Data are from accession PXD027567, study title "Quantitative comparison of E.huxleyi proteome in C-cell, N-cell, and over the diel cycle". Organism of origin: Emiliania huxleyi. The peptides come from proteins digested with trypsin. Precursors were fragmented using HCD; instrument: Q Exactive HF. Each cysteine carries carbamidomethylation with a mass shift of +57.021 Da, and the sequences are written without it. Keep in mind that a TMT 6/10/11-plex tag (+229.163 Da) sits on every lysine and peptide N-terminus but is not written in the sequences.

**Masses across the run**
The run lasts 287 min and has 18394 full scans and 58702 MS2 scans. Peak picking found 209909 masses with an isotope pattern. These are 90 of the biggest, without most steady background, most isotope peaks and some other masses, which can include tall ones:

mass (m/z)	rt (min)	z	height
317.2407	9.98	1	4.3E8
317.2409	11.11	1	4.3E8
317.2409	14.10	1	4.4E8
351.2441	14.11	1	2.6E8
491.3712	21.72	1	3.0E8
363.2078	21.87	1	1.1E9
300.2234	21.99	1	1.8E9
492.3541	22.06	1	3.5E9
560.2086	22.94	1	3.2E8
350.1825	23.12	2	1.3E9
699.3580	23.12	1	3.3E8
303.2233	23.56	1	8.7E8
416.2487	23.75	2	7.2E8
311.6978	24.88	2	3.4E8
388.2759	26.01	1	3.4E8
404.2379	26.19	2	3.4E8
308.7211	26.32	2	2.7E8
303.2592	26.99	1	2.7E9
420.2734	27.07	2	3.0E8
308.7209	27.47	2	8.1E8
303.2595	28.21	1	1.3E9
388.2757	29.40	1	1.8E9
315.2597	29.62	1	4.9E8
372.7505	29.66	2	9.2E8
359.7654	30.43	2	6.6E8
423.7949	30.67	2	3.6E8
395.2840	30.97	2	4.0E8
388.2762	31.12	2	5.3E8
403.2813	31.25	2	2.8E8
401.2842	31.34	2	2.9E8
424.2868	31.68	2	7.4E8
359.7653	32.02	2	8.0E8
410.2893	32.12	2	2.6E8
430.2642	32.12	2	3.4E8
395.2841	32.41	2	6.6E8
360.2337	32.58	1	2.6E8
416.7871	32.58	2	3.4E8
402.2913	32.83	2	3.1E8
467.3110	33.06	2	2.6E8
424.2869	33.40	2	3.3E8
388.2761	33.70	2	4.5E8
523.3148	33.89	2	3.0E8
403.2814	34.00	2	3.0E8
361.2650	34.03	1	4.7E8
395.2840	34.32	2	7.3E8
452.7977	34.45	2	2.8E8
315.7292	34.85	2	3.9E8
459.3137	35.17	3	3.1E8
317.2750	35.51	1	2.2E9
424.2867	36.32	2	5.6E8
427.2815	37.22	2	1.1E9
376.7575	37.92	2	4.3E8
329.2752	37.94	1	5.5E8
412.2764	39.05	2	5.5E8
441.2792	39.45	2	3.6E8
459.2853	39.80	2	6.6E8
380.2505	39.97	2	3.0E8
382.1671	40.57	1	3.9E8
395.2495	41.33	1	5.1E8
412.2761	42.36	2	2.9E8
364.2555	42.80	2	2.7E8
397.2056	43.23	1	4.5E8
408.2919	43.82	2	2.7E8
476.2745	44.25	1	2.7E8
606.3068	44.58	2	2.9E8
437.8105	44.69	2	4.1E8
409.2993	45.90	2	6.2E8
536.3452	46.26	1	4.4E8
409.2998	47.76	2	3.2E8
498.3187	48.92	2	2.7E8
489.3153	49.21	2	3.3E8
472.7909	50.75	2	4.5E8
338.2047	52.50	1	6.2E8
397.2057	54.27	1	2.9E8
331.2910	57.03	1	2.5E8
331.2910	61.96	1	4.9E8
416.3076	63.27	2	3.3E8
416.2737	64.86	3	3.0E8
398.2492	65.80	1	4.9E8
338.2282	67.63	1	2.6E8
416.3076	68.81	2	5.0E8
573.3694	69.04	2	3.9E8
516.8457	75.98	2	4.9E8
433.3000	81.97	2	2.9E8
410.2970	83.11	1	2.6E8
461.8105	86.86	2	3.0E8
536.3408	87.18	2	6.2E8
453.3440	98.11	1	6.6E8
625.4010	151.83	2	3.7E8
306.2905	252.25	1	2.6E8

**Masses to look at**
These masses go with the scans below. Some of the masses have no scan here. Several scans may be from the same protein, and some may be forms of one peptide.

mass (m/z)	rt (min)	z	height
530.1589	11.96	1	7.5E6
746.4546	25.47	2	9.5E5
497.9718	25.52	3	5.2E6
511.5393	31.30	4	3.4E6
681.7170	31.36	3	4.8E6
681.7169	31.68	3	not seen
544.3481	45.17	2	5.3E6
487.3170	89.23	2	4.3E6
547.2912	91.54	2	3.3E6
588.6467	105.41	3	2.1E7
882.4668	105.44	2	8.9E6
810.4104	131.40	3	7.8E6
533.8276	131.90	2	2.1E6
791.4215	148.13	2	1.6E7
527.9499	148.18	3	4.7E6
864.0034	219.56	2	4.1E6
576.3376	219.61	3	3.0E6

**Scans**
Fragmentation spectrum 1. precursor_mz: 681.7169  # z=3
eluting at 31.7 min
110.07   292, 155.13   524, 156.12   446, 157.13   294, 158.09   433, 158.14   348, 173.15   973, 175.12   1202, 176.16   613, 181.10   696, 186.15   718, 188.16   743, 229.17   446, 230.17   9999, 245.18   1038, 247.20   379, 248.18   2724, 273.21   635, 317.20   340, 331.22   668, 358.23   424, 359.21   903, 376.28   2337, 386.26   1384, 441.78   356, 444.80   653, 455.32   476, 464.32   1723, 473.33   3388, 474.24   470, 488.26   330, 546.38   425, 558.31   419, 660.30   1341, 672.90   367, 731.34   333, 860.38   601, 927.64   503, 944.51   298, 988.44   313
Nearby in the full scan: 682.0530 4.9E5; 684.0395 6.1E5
Top candidate: EEGDAEAGQPKPK
Posterior probability: 99%
From: Na+/Ca2+-K+ exchanger (NCKX2, R1DUD8)
Annotation:
110.07   292 (?), 155.13   524 (?), 156.12   446 (?), 157.13   294 (?), 158.09   433 (?), 158.14   348 (?), 173.15   973 (?), 175.12   1202 (?), 176.16   613 (?), 181.10   696 (?), 186.15   718 (?), 188.16   743 (?), 229.17   446 (?), 230.17   9999 (whole tag), 245.18   1038 (?), 247.20   379 (?), 248.18   2724 (?), 273.21   635 (?), 317.20   340 (?), 331.22   668 (a1), 358.23   424 (?), 359.21   903 (b1), 376.28   2337 (y1), 386.26   1384 (?), 441.78   356 (?), 444.80   653 (?), 455.32   476 (y2-H2O), 464.32   1723 (y4²⁺), 473.33   3388 (y2), 474.24   470 (?), 488.26   330 (b2), 546.38   425 (?), 558.31   419 (?), 660.30   1341 (b4), 672.90   367 (?), 731.34   333 (b5), 860.38   601 (b6), 927.64   503 (y4), 944.51   298 (?), 988.44   313 (b8)

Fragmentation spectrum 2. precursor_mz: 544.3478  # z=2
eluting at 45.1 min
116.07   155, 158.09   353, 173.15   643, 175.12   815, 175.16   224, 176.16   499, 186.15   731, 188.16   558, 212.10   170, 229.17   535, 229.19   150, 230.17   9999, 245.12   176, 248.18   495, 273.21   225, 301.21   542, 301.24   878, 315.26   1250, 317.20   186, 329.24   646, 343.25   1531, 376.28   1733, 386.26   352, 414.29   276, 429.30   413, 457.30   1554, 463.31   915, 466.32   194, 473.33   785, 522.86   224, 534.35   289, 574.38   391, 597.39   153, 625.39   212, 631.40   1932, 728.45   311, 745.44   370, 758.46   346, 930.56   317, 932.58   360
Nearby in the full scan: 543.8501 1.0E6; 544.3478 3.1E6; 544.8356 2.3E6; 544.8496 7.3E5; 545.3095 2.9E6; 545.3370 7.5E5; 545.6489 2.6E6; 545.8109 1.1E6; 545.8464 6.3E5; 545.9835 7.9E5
Top candidate: LGGPGTK
Posterior probability: 55%
From: AP2/ERF domain-containing protein (EMIHUDRAFT_233730, R1ESP3), if the peptide is right
Annotation:
116.07   155 (?), 158.09   353 (?), 173.15   643 (?), 175.12   815 (?), 175.16   224 (?), 176.16   499 (?), 186.15   731 (?), 188.16   558 (?), 212.10   170 (internal GGP), 229.17   535 (?), 229.19   150 (?), 230.17   9999 (whole tag), 245.12   176 (?), 248.18   495 (?), 273.21   225 (?), 301.21   542 (?), 301.24   878 (?), 315.26   1250 (a1), 317.20   186 (?), 329.24   646 (?), 343.25   1531 (b1), 376.28   1733 (y1), 386.26   352 (?), 414.29   276 (?), 429.30   413 (a3), 457.30   1554 (b3), 463.31   915 (?), 466.32   194 (?), 473.33   785 (?), 522.86   224 (?), 534.35   289 (y3), 574.38   391 (?), 597.39   153 (?), 625.39   212 (?), 631.40   1932 (y4), 728.45   311 (?), 745.44   370 (y6), 758.46   346 (?), 930.56   317 (?), 932.58   360 (?)

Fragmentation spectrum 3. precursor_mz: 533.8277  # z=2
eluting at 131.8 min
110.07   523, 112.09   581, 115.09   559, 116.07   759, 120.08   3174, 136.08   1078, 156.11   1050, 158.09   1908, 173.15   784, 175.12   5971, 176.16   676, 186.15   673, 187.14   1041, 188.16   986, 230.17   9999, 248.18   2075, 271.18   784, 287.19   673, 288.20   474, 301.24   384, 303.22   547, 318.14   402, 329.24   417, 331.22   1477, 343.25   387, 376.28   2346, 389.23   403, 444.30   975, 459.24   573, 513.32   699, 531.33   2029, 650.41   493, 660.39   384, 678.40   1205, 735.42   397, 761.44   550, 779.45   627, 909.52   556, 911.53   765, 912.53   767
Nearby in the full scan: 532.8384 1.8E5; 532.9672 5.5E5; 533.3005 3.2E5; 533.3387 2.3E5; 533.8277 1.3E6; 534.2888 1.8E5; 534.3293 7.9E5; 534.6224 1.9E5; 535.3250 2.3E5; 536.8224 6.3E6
Top candidate: TLSFTLR
Posterior probability: 95%
From: Na+/Ca2+-K+ exchanger (NCKX2, R1DUD8)
Annotation:
110.07   523 (?), 112.09   581 (Imm-R-NH3), 115.09   559 (?), 116.07   759 (?), 120.08   3174 (Imm-F), 136.08   1078 (?), 156.11   1050 (?), 158.09   1908 (y1-NH3), 173.15   784 (?), 175.12   5971 (y1), 176.16   676 (?), 186.15   673 (?), 187.14   1041 (?), 188.16   986 (?), 230.17   9999 (whole tag), 248.18   2075 (?), 271.18   784 (y2-NH3), 287.19   673 (?), 288.20   474 (y2), 301.24   384 (?), 303.22   547 (a1), 318.14   402 (?), 329.24   417 (?), 331.22   1477 (b1), 343.25   387 (?), 376.28   2346 (?), 389.23   403 (?), 444.30   975 (b2), 459.24   573 (?), 513.32   699 (b3-H2O), 531.33   2029 (b3), 650.41   493 (a4), 660.39   384 (b4-H2O), 678.40   1205 (b4), 735.42   397 (?), 761.44   550 (b5-H2O), 779.45   627 (b5), 909.52   556 (?), 911.53   765 (?), 912.53   767 (?)

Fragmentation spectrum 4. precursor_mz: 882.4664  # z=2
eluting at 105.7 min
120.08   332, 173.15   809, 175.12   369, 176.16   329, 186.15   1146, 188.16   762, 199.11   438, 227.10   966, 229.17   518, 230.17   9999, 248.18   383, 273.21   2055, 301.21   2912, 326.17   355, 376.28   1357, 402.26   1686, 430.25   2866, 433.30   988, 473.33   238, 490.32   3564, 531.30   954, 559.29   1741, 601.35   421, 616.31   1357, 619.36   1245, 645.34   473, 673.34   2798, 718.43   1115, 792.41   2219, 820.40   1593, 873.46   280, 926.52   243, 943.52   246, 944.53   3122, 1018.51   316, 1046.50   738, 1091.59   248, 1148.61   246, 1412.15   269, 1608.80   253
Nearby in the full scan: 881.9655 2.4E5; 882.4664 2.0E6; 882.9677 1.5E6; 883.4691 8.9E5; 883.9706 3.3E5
Top candidate: AEEGGFPEVEGGK
Posterior probability: 99%
From: Na+/Ca2+-K+ exchanger (NCKX2, R1DUD8)
Annotation:
120.08   332 (Imm-F), 173.15   809 (?), 175.12   369 (?), 176.16   329 (?), 186.15   1146 (?), 188.16   762 (?), 199.11   438 (internal PE-CO), 227.10   966 (internal PE), 229.17   518 (?), 230.17   9999 (whole tag), 248.18   383 (?), 273.21   2055 (a1), 301.21   2912 (b1), 326.17   355 (internal PEV), 376.28   1357 (y1), 402.26   1686 (a2), 430.25   2866 (b2), 433.30   988 (y2), 473.33   238 (?), 490.32   3564 (y3), 531.30   954 (a3), 559.29   1741 (b3), 601.35   421 (y4-H2O), 616.31   1357 (b4), 619.36   1245 (y4), 645.34   473 (a5), 673.34   2798 (b5), 718.43   1115 (y5), 792.41   2219 (a6), 820.40   1593 (b6), 873.46   280 (p-H2O²⁺), 926.52   243 (y7-H2O), 943.52   246 (?), 944.53   3122 (y7), 1018.51   316 (a8), 1046.50   738 (b8), 1091.59   248 (y8), 1148.61   246 (y9), 1412.15   269 (?), 1608.80   253 (?)

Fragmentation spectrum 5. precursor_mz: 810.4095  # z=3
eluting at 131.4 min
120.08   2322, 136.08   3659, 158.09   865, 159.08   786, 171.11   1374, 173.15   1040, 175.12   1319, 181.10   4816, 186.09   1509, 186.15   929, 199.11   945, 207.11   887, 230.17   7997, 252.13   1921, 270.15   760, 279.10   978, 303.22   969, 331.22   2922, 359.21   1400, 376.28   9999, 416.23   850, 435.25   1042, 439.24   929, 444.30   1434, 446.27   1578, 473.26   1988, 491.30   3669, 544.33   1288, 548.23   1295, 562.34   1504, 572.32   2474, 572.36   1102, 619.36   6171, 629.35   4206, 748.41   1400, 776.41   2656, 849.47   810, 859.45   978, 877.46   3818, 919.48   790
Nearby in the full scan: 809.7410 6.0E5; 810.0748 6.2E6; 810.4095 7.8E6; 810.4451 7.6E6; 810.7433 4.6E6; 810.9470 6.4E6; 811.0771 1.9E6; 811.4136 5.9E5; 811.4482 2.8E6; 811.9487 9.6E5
Top candidate: EGGVGFTPTAYDANAEGADK with an M+1 precursor
Posterior probability: 99%
From: Na+/Ca2+-K+ exchanger (NCKX2, R1DUD8)
Annotation:
120.08   2322 (Imm-F), 136.08   3659 (Imm-Y), 158.09   865 (internal AN-CO), 159.08   786 (?), 171.11   1374 (internal TP-CO), 173.15   1040 (?), 175.12   1319 (?), 181.10   4816 (internal TP-H2O), 186.09   1509 (internal AN), 186.15   929 (?), 199.11   945 (internal TP), 207.11   887 (?), 230.17   7997 (whole tag), 252.13   1921 (internal PTA-H2O), 270.15   760 (internal PTA), 279.10   978 (internal YD), 303.22   969 (?), 331.22   2922 (a1), 359.21   1400 (b1), 376.28   9999 (y1), 416.23   850 (b2), 435.25   1042 (?), 439.24   929 (?), 444.30   1434 (?), 446.27   1578 (?), 473.26   1988 (b3), 491.30   3669 (y2), 544.33   1288 (y3-H2O), 548.23   1295 (internal PTAYD), 562.34   1504 (y3), 572.32   2474 (b4), 572.36   1102 (?), 619.36   6171 (y4), 629.35   4206 (b5), 748.41   1400 (?), 776.41   2656 (b6), 849.47   810 (a7), 859.45   978 (b7-H2O), 877.46   3818 (b7), 919.48   790 (?)

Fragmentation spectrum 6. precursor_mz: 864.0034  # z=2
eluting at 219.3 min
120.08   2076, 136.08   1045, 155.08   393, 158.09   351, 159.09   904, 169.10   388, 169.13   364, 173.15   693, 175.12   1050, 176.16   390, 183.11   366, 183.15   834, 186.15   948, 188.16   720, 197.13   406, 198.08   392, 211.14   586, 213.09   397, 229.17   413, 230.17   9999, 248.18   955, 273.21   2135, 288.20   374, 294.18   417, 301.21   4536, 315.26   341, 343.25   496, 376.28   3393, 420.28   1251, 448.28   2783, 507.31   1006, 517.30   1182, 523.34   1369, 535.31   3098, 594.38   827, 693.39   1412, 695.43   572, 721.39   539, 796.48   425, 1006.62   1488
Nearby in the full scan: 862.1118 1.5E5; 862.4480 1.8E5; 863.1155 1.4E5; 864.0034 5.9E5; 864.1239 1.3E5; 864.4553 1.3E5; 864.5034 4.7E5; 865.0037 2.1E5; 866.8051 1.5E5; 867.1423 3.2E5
Top candidate: AFSWPLTTAFK
Posterior probability: 99%
From: Na+/Ca2+-K+ exchanger (NCKX2, R1DUD8)
Annotation:
120.08   2076 (Imm-F), 136.08   1045 (?), 155.08   393 (?), 158.09   351 (?), 159.09   904 (Imm-W), 169.10   388 (?), 169.13   364 (?), 173.15   693 (?), 175.12   1050 (?), 176.16   390 (?), 183.11   366 (?), 183.15   834 (internal PL-CO), 186.15   948 (?), 188.16   720 (?), 197.13   406 (?), 198.08   392 (?), 211.14   586 (internal PL), 213.09   397 (?), 229.17   413 (?), 230.17   9999 (whole tag), 248.18   955 (?), 273.21   2135 (a1), 288.20   374 (?), 294.18   417 (?), 301.21   4536 (b1), 315.26   341 (?), 343.25   496 (?), 376.28   3393 (y1), 420.28   1251 (a2), 448.28   2783 (b2), 507.31   1006 (a3), 517.30   1182 (b3-H2O), 523.34   1369 (y2), 535.31   3098 (b3), 594.38   827 (y3), 693.39   1412 (a4), 695.43   572 (y4), 721.39   539 (b4), 796.48   425 (y5), 1006.62   1488 (y7)

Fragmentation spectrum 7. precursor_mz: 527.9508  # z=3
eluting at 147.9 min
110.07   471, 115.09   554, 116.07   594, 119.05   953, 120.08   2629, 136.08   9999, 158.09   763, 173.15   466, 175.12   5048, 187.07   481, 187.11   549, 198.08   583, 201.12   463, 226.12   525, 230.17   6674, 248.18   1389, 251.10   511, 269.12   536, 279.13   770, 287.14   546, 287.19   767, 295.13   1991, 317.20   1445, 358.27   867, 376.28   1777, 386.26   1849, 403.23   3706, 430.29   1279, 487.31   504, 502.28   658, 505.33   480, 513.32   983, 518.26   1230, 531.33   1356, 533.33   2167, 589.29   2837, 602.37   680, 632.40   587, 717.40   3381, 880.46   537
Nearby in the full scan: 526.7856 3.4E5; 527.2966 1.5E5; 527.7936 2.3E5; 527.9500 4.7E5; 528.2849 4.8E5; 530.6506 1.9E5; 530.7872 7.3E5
Top candidate: SLTADYIADVER
Posterior probability: 99%
From: Na+/Ca2+-K+ exchanger (NCKX2, R1DUD8)
Annotation:
110.07   471 (?), 115.09   554 (?), 116.07   594 (?), 119.05   953 (?), 120.08   2629 (?), 136.08   9999 (Imm-Y), 158.09   763 (y1-NH3), 173.15   466 (?), 175.12   5048 (y1), 187.07   481 (internal AD), 187.11   549 (?), 198.08   583 (?), 201.12   463 (?), 226.12   525 (?), 230.17   6674 (whole tag), 248.18   1389 (?), 251.10   511 (?), 269.12   536 (?), 279.13   770 (?), 287.14   546 (y2-NH3), 287.19   767 (?), 295.13   1991 (?), 317.20   1445 (b1), 358.27   867 (?), 376.28   1777 (?), 386.26   1849 (?), 403.23   3706 (y3), 430.29   1279 (b2), 487.31   504 (?), 502.28   658 (?), 505.33   480 (?), 513.32   983 (b3-H2O), 518.26   1230 (y4), 531.33   1356 (b3), 533.33   2167 (?), 589.29   2837 (y5), 602.37   680 (b4), 632.40   587 (?), 717.40   3381 (b5), 880.46   537 (b6)

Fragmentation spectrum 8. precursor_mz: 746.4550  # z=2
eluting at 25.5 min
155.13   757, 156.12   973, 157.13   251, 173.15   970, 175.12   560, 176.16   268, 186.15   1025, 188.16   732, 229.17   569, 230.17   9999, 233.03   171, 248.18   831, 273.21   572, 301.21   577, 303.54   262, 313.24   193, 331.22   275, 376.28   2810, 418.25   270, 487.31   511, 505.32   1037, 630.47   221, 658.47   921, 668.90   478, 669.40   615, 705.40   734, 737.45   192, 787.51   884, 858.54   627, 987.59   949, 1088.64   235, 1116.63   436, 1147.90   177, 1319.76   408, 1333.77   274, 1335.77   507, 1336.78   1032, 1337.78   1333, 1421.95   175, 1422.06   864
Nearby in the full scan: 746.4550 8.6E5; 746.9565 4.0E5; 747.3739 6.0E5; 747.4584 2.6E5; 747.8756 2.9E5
Top candidate: AKEAEEK
Posterior probability: 85%
From: Na+/Ca2+-K+ exchanger (NCKX2, R1DUD8)
Annotation:
155.13   757 (?), 156.12   973 (?), 157.13   251 (?), 173.15   970 (?), 175.12   560 (?), 176.16   268 (?), 186.15   1025 (?), 188.16   732 (?), 229.17   569 (?), 230.17   9999 (whole tag), 233.03   171 (?), 248.18   831 (?), 273.21   572 (a1), 301.21   577 (b1), 303.54   262 (?), 313.24   193 (?), 331.22   275 (?), 376.28   2810 (y1), 418.25   270 (?), 487.31   511 (y2-H2O), 505.32   1037 (y2), 630.47   221 (a2), 658.47   921 (b2), 668.90   478 (?), 669.40   615 (?), 705.40   734 (y4), 737.45   192 (p-H2O²⁺), 787.51   884 (b3), 858.54   627 (b4), 987.59   949 (b5), 1088.64   235 (a6), 1116.63   436 (b6), 1147.90   177 (?), 1319.76   408 (?), 1333.77   274 (?), 1335.77   507 (?), 1336.78   1032 (?), 1337.78   1333 (?), 1421.95   175 (?), 1422.06   864 (?)

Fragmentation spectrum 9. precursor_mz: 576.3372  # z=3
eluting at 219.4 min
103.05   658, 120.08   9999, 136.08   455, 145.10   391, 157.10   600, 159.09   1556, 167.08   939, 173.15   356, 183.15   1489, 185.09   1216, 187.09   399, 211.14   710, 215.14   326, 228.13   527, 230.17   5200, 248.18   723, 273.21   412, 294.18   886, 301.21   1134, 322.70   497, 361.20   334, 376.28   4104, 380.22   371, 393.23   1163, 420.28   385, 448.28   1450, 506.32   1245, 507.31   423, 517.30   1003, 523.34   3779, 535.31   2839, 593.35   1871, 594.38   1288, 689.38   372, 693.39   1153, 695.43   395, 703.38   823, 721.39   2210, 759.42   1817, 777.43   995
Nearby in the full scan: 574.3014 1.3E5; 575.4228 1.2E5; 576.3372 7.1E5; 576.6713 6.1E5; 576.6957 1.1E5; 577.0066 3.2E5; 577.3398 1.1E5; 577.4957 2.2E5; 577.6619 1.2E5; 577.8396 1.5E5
Same neutral mass as scan 6, at another charge and at about the same time. Shared peaks include that scan's b1, b2, b3, b4, y1, y2, y3 and y4.
Top candidate: AFSWPLTTAFK
Posterior probability: 99%
From: Na+/Ca2+-K+ exchanger (NCKX2, R1DUD8)
Annotation:
103.05   658 (?), 120.08   9999 (Imm-F), 136.08   455 (?), 145.10   391 (?), 157.10   600 (?), 159.09   1556 (Imm-W), 167.08   939 (?), 173.15   356 (?), 183.15   1489 (internal PL-CO), 185.09   1216 (?), 187.09   399 (?), 211.14   710 (internal PL), 215.14   326 (internal LT), 228.13   527 (?), 230.17   5200 (whole tag), 248.18   723 (?), 273.21   412 (a1), 294.18   886 (?), 301.21   1134 (b1), 322.70   497 (?), 361.20   334 (?), 376.28   4104 (y1), 380.22   371 (?), 393.23   1163 (?), 420.28   385 (a2), 448.28   1450 (b2), 506.32   1245 (y2-NH3), 507.31   423 (a3), 517.30   1003 (b3-H2O), 523.34   3779 (y2), 535.31   2839 (b3), 593.35   1871 (?), 594.38   1288 (y3), 689.38   372 (?), 693.39   1153 (a4), 695.43   395 (y4), 703.38   823 (b4-H2O), 721.39   2210 (b4), 759.42   1817 (?), 777.43   995 (?)

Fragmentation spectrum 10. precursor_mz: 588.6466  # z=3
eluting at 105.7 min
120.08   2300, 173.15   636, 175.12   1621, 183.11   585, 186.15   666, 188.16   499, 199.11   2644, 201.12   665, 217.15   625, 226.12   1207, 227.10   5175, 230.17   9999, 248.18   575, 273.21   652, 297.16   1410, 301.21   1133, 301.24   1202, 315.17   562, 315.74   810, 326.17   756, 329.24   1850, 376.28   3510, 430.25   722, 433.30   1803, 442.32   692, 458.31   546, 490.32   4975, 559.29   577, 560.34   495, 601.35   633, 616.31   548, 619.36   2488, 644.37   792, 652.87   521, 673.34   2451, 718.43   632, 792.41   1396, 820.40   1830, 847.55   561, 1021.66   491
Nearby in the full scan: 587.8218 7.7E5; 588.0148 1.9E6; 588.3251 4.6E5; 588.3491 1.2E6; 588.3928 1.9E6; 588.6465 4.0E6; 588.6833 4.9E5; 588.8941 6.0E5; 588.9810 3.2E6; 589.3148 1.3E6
The same neutral mass as scan 4, at another charge and at about the same time. Shared peaks include scan 4's b4, b5, b6, y1, y2, y3, y4 and y5.
Top candidate: AEEGGFPEVEGGK
Posterior probability: 99%
From: Na+/Ca2+-K+ exchanger (NCKX2, R1DUD8)
Annotation:
120.08   2300 (Imm-F), 173.15   636 (?), 175.12   1621 (?), 183.11   585 (?), 186.15   666 (?), 188.16   499 (?), 199.11   2644 (internal PE-CO), 201.12   665 (?), 217.15   625 (y2²⁺), 226.12   1207 (?), 227.10   5175 (internal PE), 230.17   9999 (whole tag), 248.18   575 (?), 273.21   652 (a1), 297.16   1410 (?), 301.21   1133 (b1), 301.24   1202 (?), 315.17   562 (?), 315.74   810 (?), 326.17   756 (internal PEV), 329.24   1850 (?), 376.28   3510 (y1), 430.25   722 (b2), 433.30   1803 (y2), 442.32   692 (?), 458.31   546 (?), 490.32   4975 (y3), 559.29   577 (b3), 560.34   495 (?), 601.35   633 (y4-H2O), 616.31   548 (b4), 619.36   2488 (y4), 644.37   792 (?), 652.87   521 (?), 673.34   2451 (b5), 718.43   632 (y5), 792.41   1396 (a6), 820.40   1830 (b6), 847.55   561 (?), 1021.66   491 (?)

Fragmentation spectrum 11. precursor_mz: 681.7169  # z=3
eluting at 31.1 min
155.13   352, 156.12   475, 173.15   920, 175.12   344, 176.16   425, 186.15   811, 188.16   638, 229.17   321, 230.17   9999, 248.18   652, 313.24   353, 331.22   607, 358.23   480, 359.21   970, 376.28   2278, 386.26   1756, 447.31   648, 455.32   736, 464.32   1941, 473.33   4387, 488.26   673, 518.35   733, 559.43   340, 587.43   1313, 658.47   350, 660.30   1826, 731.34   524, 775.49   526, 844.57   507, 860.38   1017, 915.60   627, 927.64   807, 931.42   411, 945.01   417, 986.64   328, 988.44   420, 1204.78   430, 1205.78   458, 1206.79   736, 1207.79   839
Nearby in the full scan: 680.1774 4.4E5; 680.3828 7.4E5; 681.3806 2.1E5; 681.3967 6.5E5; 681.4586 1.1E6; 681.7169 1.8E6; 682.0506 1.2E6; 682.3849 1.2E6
Same precursor as scan 1. Shared peaks include scan 1's b4, b5, b6, b8, y1, y2, y4 and y4²⁺.
Top candidate: EEGDAEAGQPKPK
Posterior probability: 99%
From: Na+/Ca2+-K+ exchanger (NCKX2, R1DUD8)
Annotation:
155.13   352 (?), 156.12   475 (?), 173.15   920 (?), 175.12   344 (?), 176.16   425 (?), 186.15   811 (?), 188.16   638 (?), 229.17   321 (?), 230.17   9999 (whole tag), 248.18   652 (?), 313.24   353 (?), 331.22   607 (a1), 358.23   480 (?), 359.21   970 (b1), 376.28   2278 (y1), 386.26   1756 (?), 447.31   648 (?), 455.32   736 (y2-H2O), 464.32   1941 (y4²⁺), 473.33   4387 (y2), 488.26   673 (b2), 518.35   733 (?), 559.43   340 (?), 587.43   1313 (?), 658.47   350 (?), 660.30   1826 (b4), 731.34   524 (b5), 775.49   526 (?), 844.57   507 (?), 860.38   1017 (b6), 915.60   627 (?), 927.64   807 (y4), 931.42   411 (b7), 945.01   417 (?), 986.64   328 (?), 988.44   420 (b8), 1204.78   430 (?), 1205.78   458 (?), 1206.79   736 (?), 1207.79   839 (?)

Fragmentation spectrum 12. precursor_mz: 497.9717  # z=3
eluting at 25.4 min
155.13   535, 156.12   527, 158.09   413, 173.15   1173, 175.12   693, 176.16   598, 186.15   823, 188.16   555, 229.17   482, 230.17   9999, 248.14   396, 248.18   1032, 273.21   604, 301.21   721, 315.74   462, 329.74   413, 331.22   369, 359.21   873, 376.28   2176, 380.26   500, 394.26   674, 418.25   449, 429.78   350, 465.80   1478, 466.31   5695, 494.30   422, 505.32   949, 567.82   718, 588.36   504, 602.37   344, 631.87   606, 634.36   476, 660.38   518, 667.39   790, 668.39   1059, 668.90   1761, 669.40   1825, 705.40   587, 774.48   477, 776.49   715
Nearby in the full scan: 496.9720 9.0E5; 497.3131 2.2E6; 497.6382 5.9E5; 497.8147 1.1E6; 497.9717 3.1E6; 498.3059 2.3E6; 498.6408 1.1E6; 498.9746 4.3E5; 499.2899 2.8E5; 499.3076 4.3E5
The same neutral mass as scan 8, at another charge and at about the same time. The peaks in common include scan 8's b1, y1, y2 and y4.
Top candidate: AKEAEEK
Posterior probability: 95%
From: Na+/Ca2+-K+ exchanger (NCKX2, R1DUD8)
Annotation:
155.13   535 (?), 156.12   527 (?), 158.09   413 (?), 173.15   1173 (?), 175.12   693 (?), 176.16   598 (?), 186.15   823 (?), 188.16   555 (?), 229.17   482 (?), 230.17   9999 (whole tag), 248.14   396 (?), 248.18   1032 (?), 273.21   604 (a1), 301.21   721 (b1), 315.74   462 (?), 329.74   413 (b2²⁺), 331.22   369 (?), 359.21   873 (?), 376.28   2176 (y1), 380.26   500 (?), 394.26   674 (b3²⁺), 418.25   449 (?), 429.78   350 (b4²⁺), 465.80   1478 (?), 466.31   5695 (?), 494.30   422 (b5²⁺), 505.32   949 (y2), 567.82   718 (?), 588.36   504 (?), 602.37   344 (?), 631.87   606 (?), 634.36   476 (y3), 660.38   518 (?), 667.39   790 (?), 668.39   1059 (?), 668.90   1761 (?), 669.40   1825 (?), 705.40   587 (y4), 774.48   477 (?), 776.49   715 (?)

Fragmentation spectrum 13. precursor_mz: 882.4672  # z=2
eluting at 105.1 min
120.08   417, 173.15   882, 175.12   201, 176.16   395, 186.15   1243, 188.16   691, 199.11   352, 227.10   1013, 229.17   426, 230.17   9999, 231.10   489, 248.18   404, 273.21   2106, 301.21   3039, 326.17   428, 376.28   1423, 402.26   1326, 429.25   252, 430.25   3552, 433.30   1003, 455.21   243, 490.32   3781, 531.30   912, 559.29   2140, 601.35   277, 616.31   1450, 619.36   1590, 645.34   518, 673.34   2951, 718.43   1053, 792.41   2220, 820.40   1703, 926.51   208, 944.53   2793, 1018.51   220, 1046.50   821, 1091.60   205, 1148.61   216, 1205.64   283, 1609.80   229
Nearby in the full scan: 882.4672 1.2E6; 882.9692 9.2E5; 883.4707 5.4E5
The same precursor as scan 4. The peaks in common include that scan's y1, y2, y3, y4, y5, y7, y8 and y9.
Top candidate: AEEGGFPEVEGGK
Posterior probability: 99%
From: Na+/Ca2+-K+ exchanger (NCKX2, R1DUD8)
Annotation:
120.08   417 (Imm-F), 173.15   882 (?), 175.12   201 (?), 176.16   395 (?), 186.15   1243 (?), 188.16   691 (?), 199.11   352 (internal PE-CO), 227.10   1013 (internal PE), 229.17   426 (?), 230.17   9999 (whole tag), 231.10   489 (?), 248.18   404 (?), 273.21   2106 (a1), 301.21   3039 (b1), 326.17   428 (internal PEV), 376.28   1423 (y1), 402.26   1326 (a2), 429.25   252 (?), 430.25   3552 (b2), 433.30   1003 (y2), 455.21   243 (internal PEVE), 490.32   3781 (y3), 531.30   912 (a3), 559.29   2140 (b3), 601.35   277 (y4-H2O), 616.31   1450 (b4), 619.36   1590 (y4), 645.34   518 (a5), 673.34   2951 (b5), 718.43   1053 (y5), 792.41   2220 (a6), 820.40   1703 (b6), 926.51   208 (y7-H2O), 944.53   2793 (y7), 1018.51   220 (a8), 1046.50   821 (b8), 1091.60   205 (y8), 1148.61   216 (y9), 1205.64   283 (y10), 1609.80   229 (?)

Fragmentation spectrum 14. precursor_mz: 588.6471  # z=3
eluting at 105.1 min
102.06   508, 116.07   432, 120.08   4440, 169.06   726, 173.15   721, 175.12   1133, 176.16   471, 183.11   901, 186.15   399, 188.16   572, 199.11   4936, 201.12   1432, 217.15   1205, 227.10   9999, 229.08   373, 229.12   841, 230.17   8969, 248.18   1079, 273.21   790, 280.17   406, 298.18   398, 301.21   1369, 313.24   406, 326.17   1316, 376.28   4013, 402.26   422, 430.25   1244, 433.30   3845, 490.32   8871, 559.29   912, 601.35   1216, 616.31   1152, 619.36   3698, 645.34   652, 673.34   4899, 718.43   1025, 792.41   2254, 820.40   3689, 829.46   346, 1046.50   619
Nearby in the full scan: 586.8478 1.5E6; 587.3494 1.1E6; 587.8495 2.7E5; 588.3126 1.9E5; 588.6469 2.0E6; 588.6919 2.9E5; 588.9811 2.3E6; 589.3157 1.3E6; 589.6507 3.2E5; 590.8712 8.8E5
Same neutral mass as scan 13, in a different charge state and at about the same time. Shared peaks include that scan's b5, b6, b8, y1, y2, y3, y4 and y5.
Top candidate: AEEGGFPEVEGGK
Posterior probability: 99%
From: Na+/Ca2+-K+ exchanger (NCKX2, R1DUD8)
Annotation:
102.06   508 (Imm-E), 116.07   432 (?), 120.08   4440 (Imm-F), 169.06   726 (?), 173.15   721 (?), 175.12   1133 (?), 176.16   471 (?), 183.11   901 (?), 186.15   399 (?), 188.16   572 (?), 199.11   4936 (internal PE-CO), 201.12   1432 (internal EV-CO), 217.15   1205 (y2²⁺), 227.10   9999 (internal PE), 229.08   373 (?), 229.12   841 (internal EV), 230.17   8969 (whole tag), 248.18   1079 (?), 273.21   790 (a1), 280.17   406 (?), 298.18   398 (?), 301.21   1369 (b1), 313.24   406 (?), 326.17   1316 (internal PEV), 376.28   4013 (y1), 402.26   422 (a2), 430.25   1244 (b2), 433.30   3845 (y2), 490.32   8871 (y3), 559.29   912 (b3), 601.35   1216 (y4-H2O), 616.31   1152 (b4), 619.36   3698 (y4), 645.34   652 (a5), 673.34   4899 (b5), 718.43   1025 (y5), 792.41   2254 (a6), 820.40   3689 (b6), 829.46   346 (y6-H2O), 1046.50   619 (b8)

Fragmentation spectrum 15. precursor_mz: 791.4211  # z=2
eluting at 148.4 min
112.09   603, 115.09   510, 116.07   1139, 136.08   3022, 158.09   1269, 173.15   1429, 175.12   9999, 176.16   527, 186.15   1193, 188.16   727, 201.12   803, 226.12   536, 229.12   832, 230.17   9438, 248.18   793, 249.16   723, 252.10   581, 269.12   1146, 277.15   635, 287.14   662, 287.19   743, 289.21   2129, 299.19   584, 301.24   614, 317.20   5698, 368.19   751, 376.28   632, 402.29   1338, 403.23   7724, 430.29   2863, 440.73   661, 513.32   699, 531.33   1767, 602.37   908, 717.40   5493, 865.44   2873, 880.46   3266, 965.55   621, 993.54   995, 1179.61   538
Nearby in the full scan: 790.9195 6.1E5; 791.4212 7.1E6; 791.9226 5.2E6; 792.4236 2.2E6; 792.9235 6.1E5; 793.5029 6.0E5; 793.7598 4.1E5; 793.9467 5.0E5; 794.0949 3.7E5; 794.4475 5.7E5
Same neutral mass as scan 7, in a different charge state and at about the same time. Shared peaks include that scan's b1, b2, b3, b4, b5, b6, y1 and y3.
Top candidate: SLTADYIADVER
Posterior probability: 99%
From: Na+/Ca2+-K+ exchanger (NCKX2, R1DUD8)
Annotation:
112.09   603 (Imm-R-NH3), 115.09   510 (?), 116.07   1139 (?), 136.08   3022 (Imm-Y), 158.09   1269 (y1-NH3), 173.15   1429 (?), 175.12   9999 (y1), 176.16   527 (?), 186.15   1193 (?), 188.16   727 (?), 201.12   803 (internal VE-CO), 226.12   536 (?), 229.12   832 (internal VE), 230.17   9438 (whole tag), 248.18   793 (?), 249.16   723 (internal YI-CO), 252.10   581 (?), 269.12   1146 (?), 277.15   635 (internal YI), 287.14   662 (y2-NH3), 287.19   743 (?), 289.21   2129 (a1), 299.19   584 (?), 301.24   614 (?), 317.20   5698 (b1), 368.19   751 (?), 376.28   632 (?), 402.29   1338 (a2), 403.23   7724 (y3), 430.29   2863 (b2), 440.73   661 (?), 513.32   699 (b3-H2O), 531.33   1767 (b3), 602.37   908 (b4), 717.40   5493 (b5), 865.44   2873 (y7), 880.46   3266 (b6), 965.55   621 (a7), 993.54   995 (b7), 1179.61   538 (b9)

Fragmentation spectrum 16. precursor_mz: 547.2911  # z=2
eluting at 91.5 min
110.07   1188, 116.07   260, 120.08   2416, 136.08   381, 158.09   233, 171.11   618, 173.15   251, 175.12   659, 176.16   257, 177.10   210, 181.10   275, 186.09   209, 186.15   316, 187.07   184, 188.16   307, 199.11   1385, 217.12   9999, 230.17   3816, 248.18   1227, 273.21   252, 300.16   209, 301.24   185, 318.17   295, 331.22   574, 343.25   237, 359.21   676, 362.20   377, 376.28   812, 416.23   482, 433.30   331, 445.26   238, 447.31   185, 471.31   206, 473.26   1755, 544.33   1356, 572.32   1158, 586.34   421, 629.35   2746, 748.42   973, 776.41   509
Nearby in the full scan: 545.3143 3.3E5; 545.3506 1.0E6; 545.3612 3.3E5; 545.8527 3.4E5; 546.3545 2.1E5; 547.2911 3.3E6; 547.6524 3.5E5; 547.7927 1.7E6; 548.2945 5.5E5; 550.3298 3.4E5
Top candidate: EGGVGFTPT
Posterior probability: 99%
From: Na+/Ca2+-K+ exchanger (NCKX2, R1DUD8)
Annotation:
110.07   1188 (?), 116.07   260 (?), 120.08   2416 (Imm-F), 136.08   381 (?), 158.09   233 (?), 171.11   618 (?), 173.15   251 (?), 175.12   659 (?), 176.16   257 (?), 177.10   210 (?), 181.10   275 (?), 186.09   209 (?), 186.15   316 (?), 187.07   184 (?), 188.16   307 (?), 199.11   1385 (y2-H2O), 217.12   9999 (y2), 230.17   3816 (whole tag), 248.18   1227 (?), 273.21   252 (?), 300.16   209 (y3-H2O), 301.24   185 (?), 318.17   295 (y3), 331.22   574 (a1), 343.25   237 (?), 359.21   676 (b1), 362.20   377 (?), 376.28   812 (?), 416.23   482 (b2), 433.30   331 (?), 445.26   238 (a3), 447.31   185 (?), 471.31   206 (?), 473.26   1755 (b3), 544.33   1356 (a4), 572.32   1158 (b4), 586.34   421 (?), 629.35   2746 (b5), 748.42   973 (a6), 776.41   509 (b6)

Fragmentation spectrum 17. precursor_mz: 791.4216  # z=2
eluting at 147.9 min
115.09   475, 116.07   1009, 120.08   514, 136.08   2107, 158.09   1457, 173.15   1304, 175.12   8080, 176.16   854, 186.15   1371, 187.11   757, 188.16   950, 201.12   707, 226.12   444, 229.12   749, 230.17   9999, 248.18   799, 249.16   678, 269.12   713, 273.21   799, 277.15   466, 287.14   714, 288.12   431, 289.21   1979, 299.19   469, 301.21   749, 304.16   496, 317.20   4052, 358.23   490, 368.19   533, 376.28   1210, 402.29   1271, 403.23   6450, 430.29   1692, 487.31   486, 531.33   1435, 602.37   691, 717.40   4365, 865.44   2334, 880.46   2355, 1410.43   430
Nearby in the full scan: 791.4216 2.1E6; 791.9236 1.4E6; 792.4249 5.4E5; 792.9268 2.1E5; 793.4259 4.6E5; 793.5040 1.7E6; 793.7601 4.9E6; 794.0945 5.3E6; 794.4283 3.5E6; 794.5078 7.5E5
The same precursor as scan 15. Recurring here: scan 15's b2, b3, b4, b5, b6, y1, y3 and y7.
Top candidate: SLTADYIADVER
Posterior probability: 99%
From: Na+/Ca2+-K+ exchanger (NCKX2, R1DUD8)
Annotation:
115.09   475 (?), 116.07   1009 (?), 120.08   514 (?), 136.08   2107 (Imm-Y), 158.09   1457 (y1-NH3), 173.15   1304 (?), 175.12   8080 (y1), 176.16   854 (?), 186.15   1371 (?), 187.11   757 (?), 188.16   950 (?), 201.12   707 (internal VE-CO), 226.12   444 (?), 229.12   749 (internal VE), 230.17   9999 (whole tag), 248.18   799 (?), 249.16   678 (internal YI-CO), 269.12   713 (?), 273.21   799 (?), 277.15   466 (internal YI), 287.14   714 (y2-NH3), 288.12   431 (internal TAD), 289.21   1979 (a1), 299.19   469 (?), 301.21   749 (?), 304.16   496 (y2), 317.20   4052 (b1), 358.23   490 (?), 368.19   533 (?), 376.28   1210 (?), 402.29   1271 (a2), 403.23   6450 (y3), 430.29   1692 (b2), 487.31   486 (?), 531.33   1435 (b3), 602.37   691 (b4), 717.40   4365 (b5), 865.44   2334 (y7), 880.46   2355 (b6), 1410.43   430 (?)

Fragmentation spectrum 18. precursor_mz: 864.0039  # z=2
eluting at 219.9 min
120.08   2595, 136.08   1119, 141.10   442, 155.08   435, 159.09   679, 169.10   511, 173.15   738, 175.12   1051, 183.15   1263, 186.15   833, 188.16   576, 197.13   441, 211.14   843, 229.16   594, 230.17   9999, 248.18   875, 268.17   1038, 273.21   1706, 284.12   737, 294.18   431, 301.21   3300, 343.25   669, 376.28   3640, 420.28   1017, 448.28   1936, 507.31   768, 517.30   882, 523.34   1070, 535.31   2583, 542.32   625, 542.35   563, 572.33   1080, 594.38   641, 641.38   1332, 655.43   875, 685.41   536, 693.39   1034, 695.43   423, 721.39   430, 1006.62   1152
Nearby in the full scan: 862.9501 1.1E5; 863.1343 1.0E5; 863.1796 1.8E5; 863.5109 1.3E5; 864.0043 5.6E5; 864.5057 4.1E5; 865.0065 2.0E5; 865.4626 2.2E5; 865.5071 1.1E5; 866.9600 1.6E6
The same precursor as scan 6. The peaks in common include scan 6's b2, b3, b4, y1, y2, y3, y4 and y7.
Top candidate: AFSWPLTTAFK
Posterior probability: 99%
From: Na+/Ca2+-K+ exchanger (NCKX2, R1DUD8)
Annotation:
120.08   2595 (Imm-F), 136.08   1119 (?), 141.10   442 (?), 155.08   435 (?), 159.09   679 (Imm-W), 169.10   511 (?), 173.15   738 (?), 175.12   1051 (?), 183.15   1263 (internal PL-CO), 186.15   833 (?), 188.16   576 (?), 197.13   441 (?), 211.14   843 (internal PL), 229.16   594 (?), 230.17   9999 (whole tag), 248.18   875 (?), 268.17   1038 (?), 273.21   1706 (a1), 284.12   737 (?), 294.18   431 (?), 301.21   3300 (b1), 343.25   669 (?), 376.28   3640 (y1), 420.28   1017 (a2), 448.28   1936 (b2), 507.31   768 (a3), 517.30   882 (b3-H2O), 523.34   1070 (y2), 535.31   2583 (b3), 542.32   625 (?), 542.35   563 (?), 572.33   1080 (?), 594.38   641 (y3), 641.38   1332 (?), 655.43   875 (?), 685.41   536 (?), 693.39   1034 (a4), 695.43   423 (y4), 721.39   430 (b4), 1006.62   1152 (y7)

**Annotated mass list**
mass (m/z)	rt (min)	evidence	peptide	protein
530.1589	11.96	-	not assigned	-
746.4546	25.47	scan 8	AKEAEEK	NCKX2
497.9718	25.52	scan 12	AKEAEEK	NCKX2
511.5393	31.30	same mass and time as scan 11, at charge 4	EEGDAEAGQPKPK	NCKX2
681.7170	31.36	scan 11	EEGDAEAGQPKPK	NCKX2
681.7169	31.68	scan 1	EEGDAEAGQPKPK	NCKX2
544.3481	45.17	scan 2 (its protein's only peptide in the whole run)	LGGPGTK (uncertain)	AP2/ERF domain-containing protein (R1ESP3), if the peptide is right (rests on one peptide)
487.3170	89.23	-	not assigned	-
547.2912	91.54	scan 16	EGGVGFTPT	NCKX2
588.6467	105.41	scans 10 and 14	AEEGGFPEVEGGK	NCKX2
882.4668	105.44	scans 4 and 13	AEEGGFPEVEGGK	NCKX2
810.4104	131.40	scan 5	EGGVGFTPTAYDANAEGADK with an M+1 precursor	NCKX2
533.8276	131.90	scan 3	TLSFTLR	NCKX2
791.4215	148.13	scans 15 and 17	SLTADYIADVER	NCKX2
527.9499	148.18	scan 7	SLTADYIADVER	NCKX2
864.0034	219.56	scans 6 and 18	AFSWPLTTAFK	NCKX2
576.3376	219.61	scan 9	AFSWPLTTAFK	NCKX2

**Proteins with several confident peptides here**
- Scans 1, 3, 4, 5, 6, 7, 8, 9, 10, 11, 12, 13, 14, 15, 16, 17 and 18: 8 peptides of Na+/Ca2+-K+ exchanger (NCKX2, R1DUD8). These scans cover residues 101-113, 313-324, 326-332, 340-372, 395-401 and 425-435 of its 623 residues.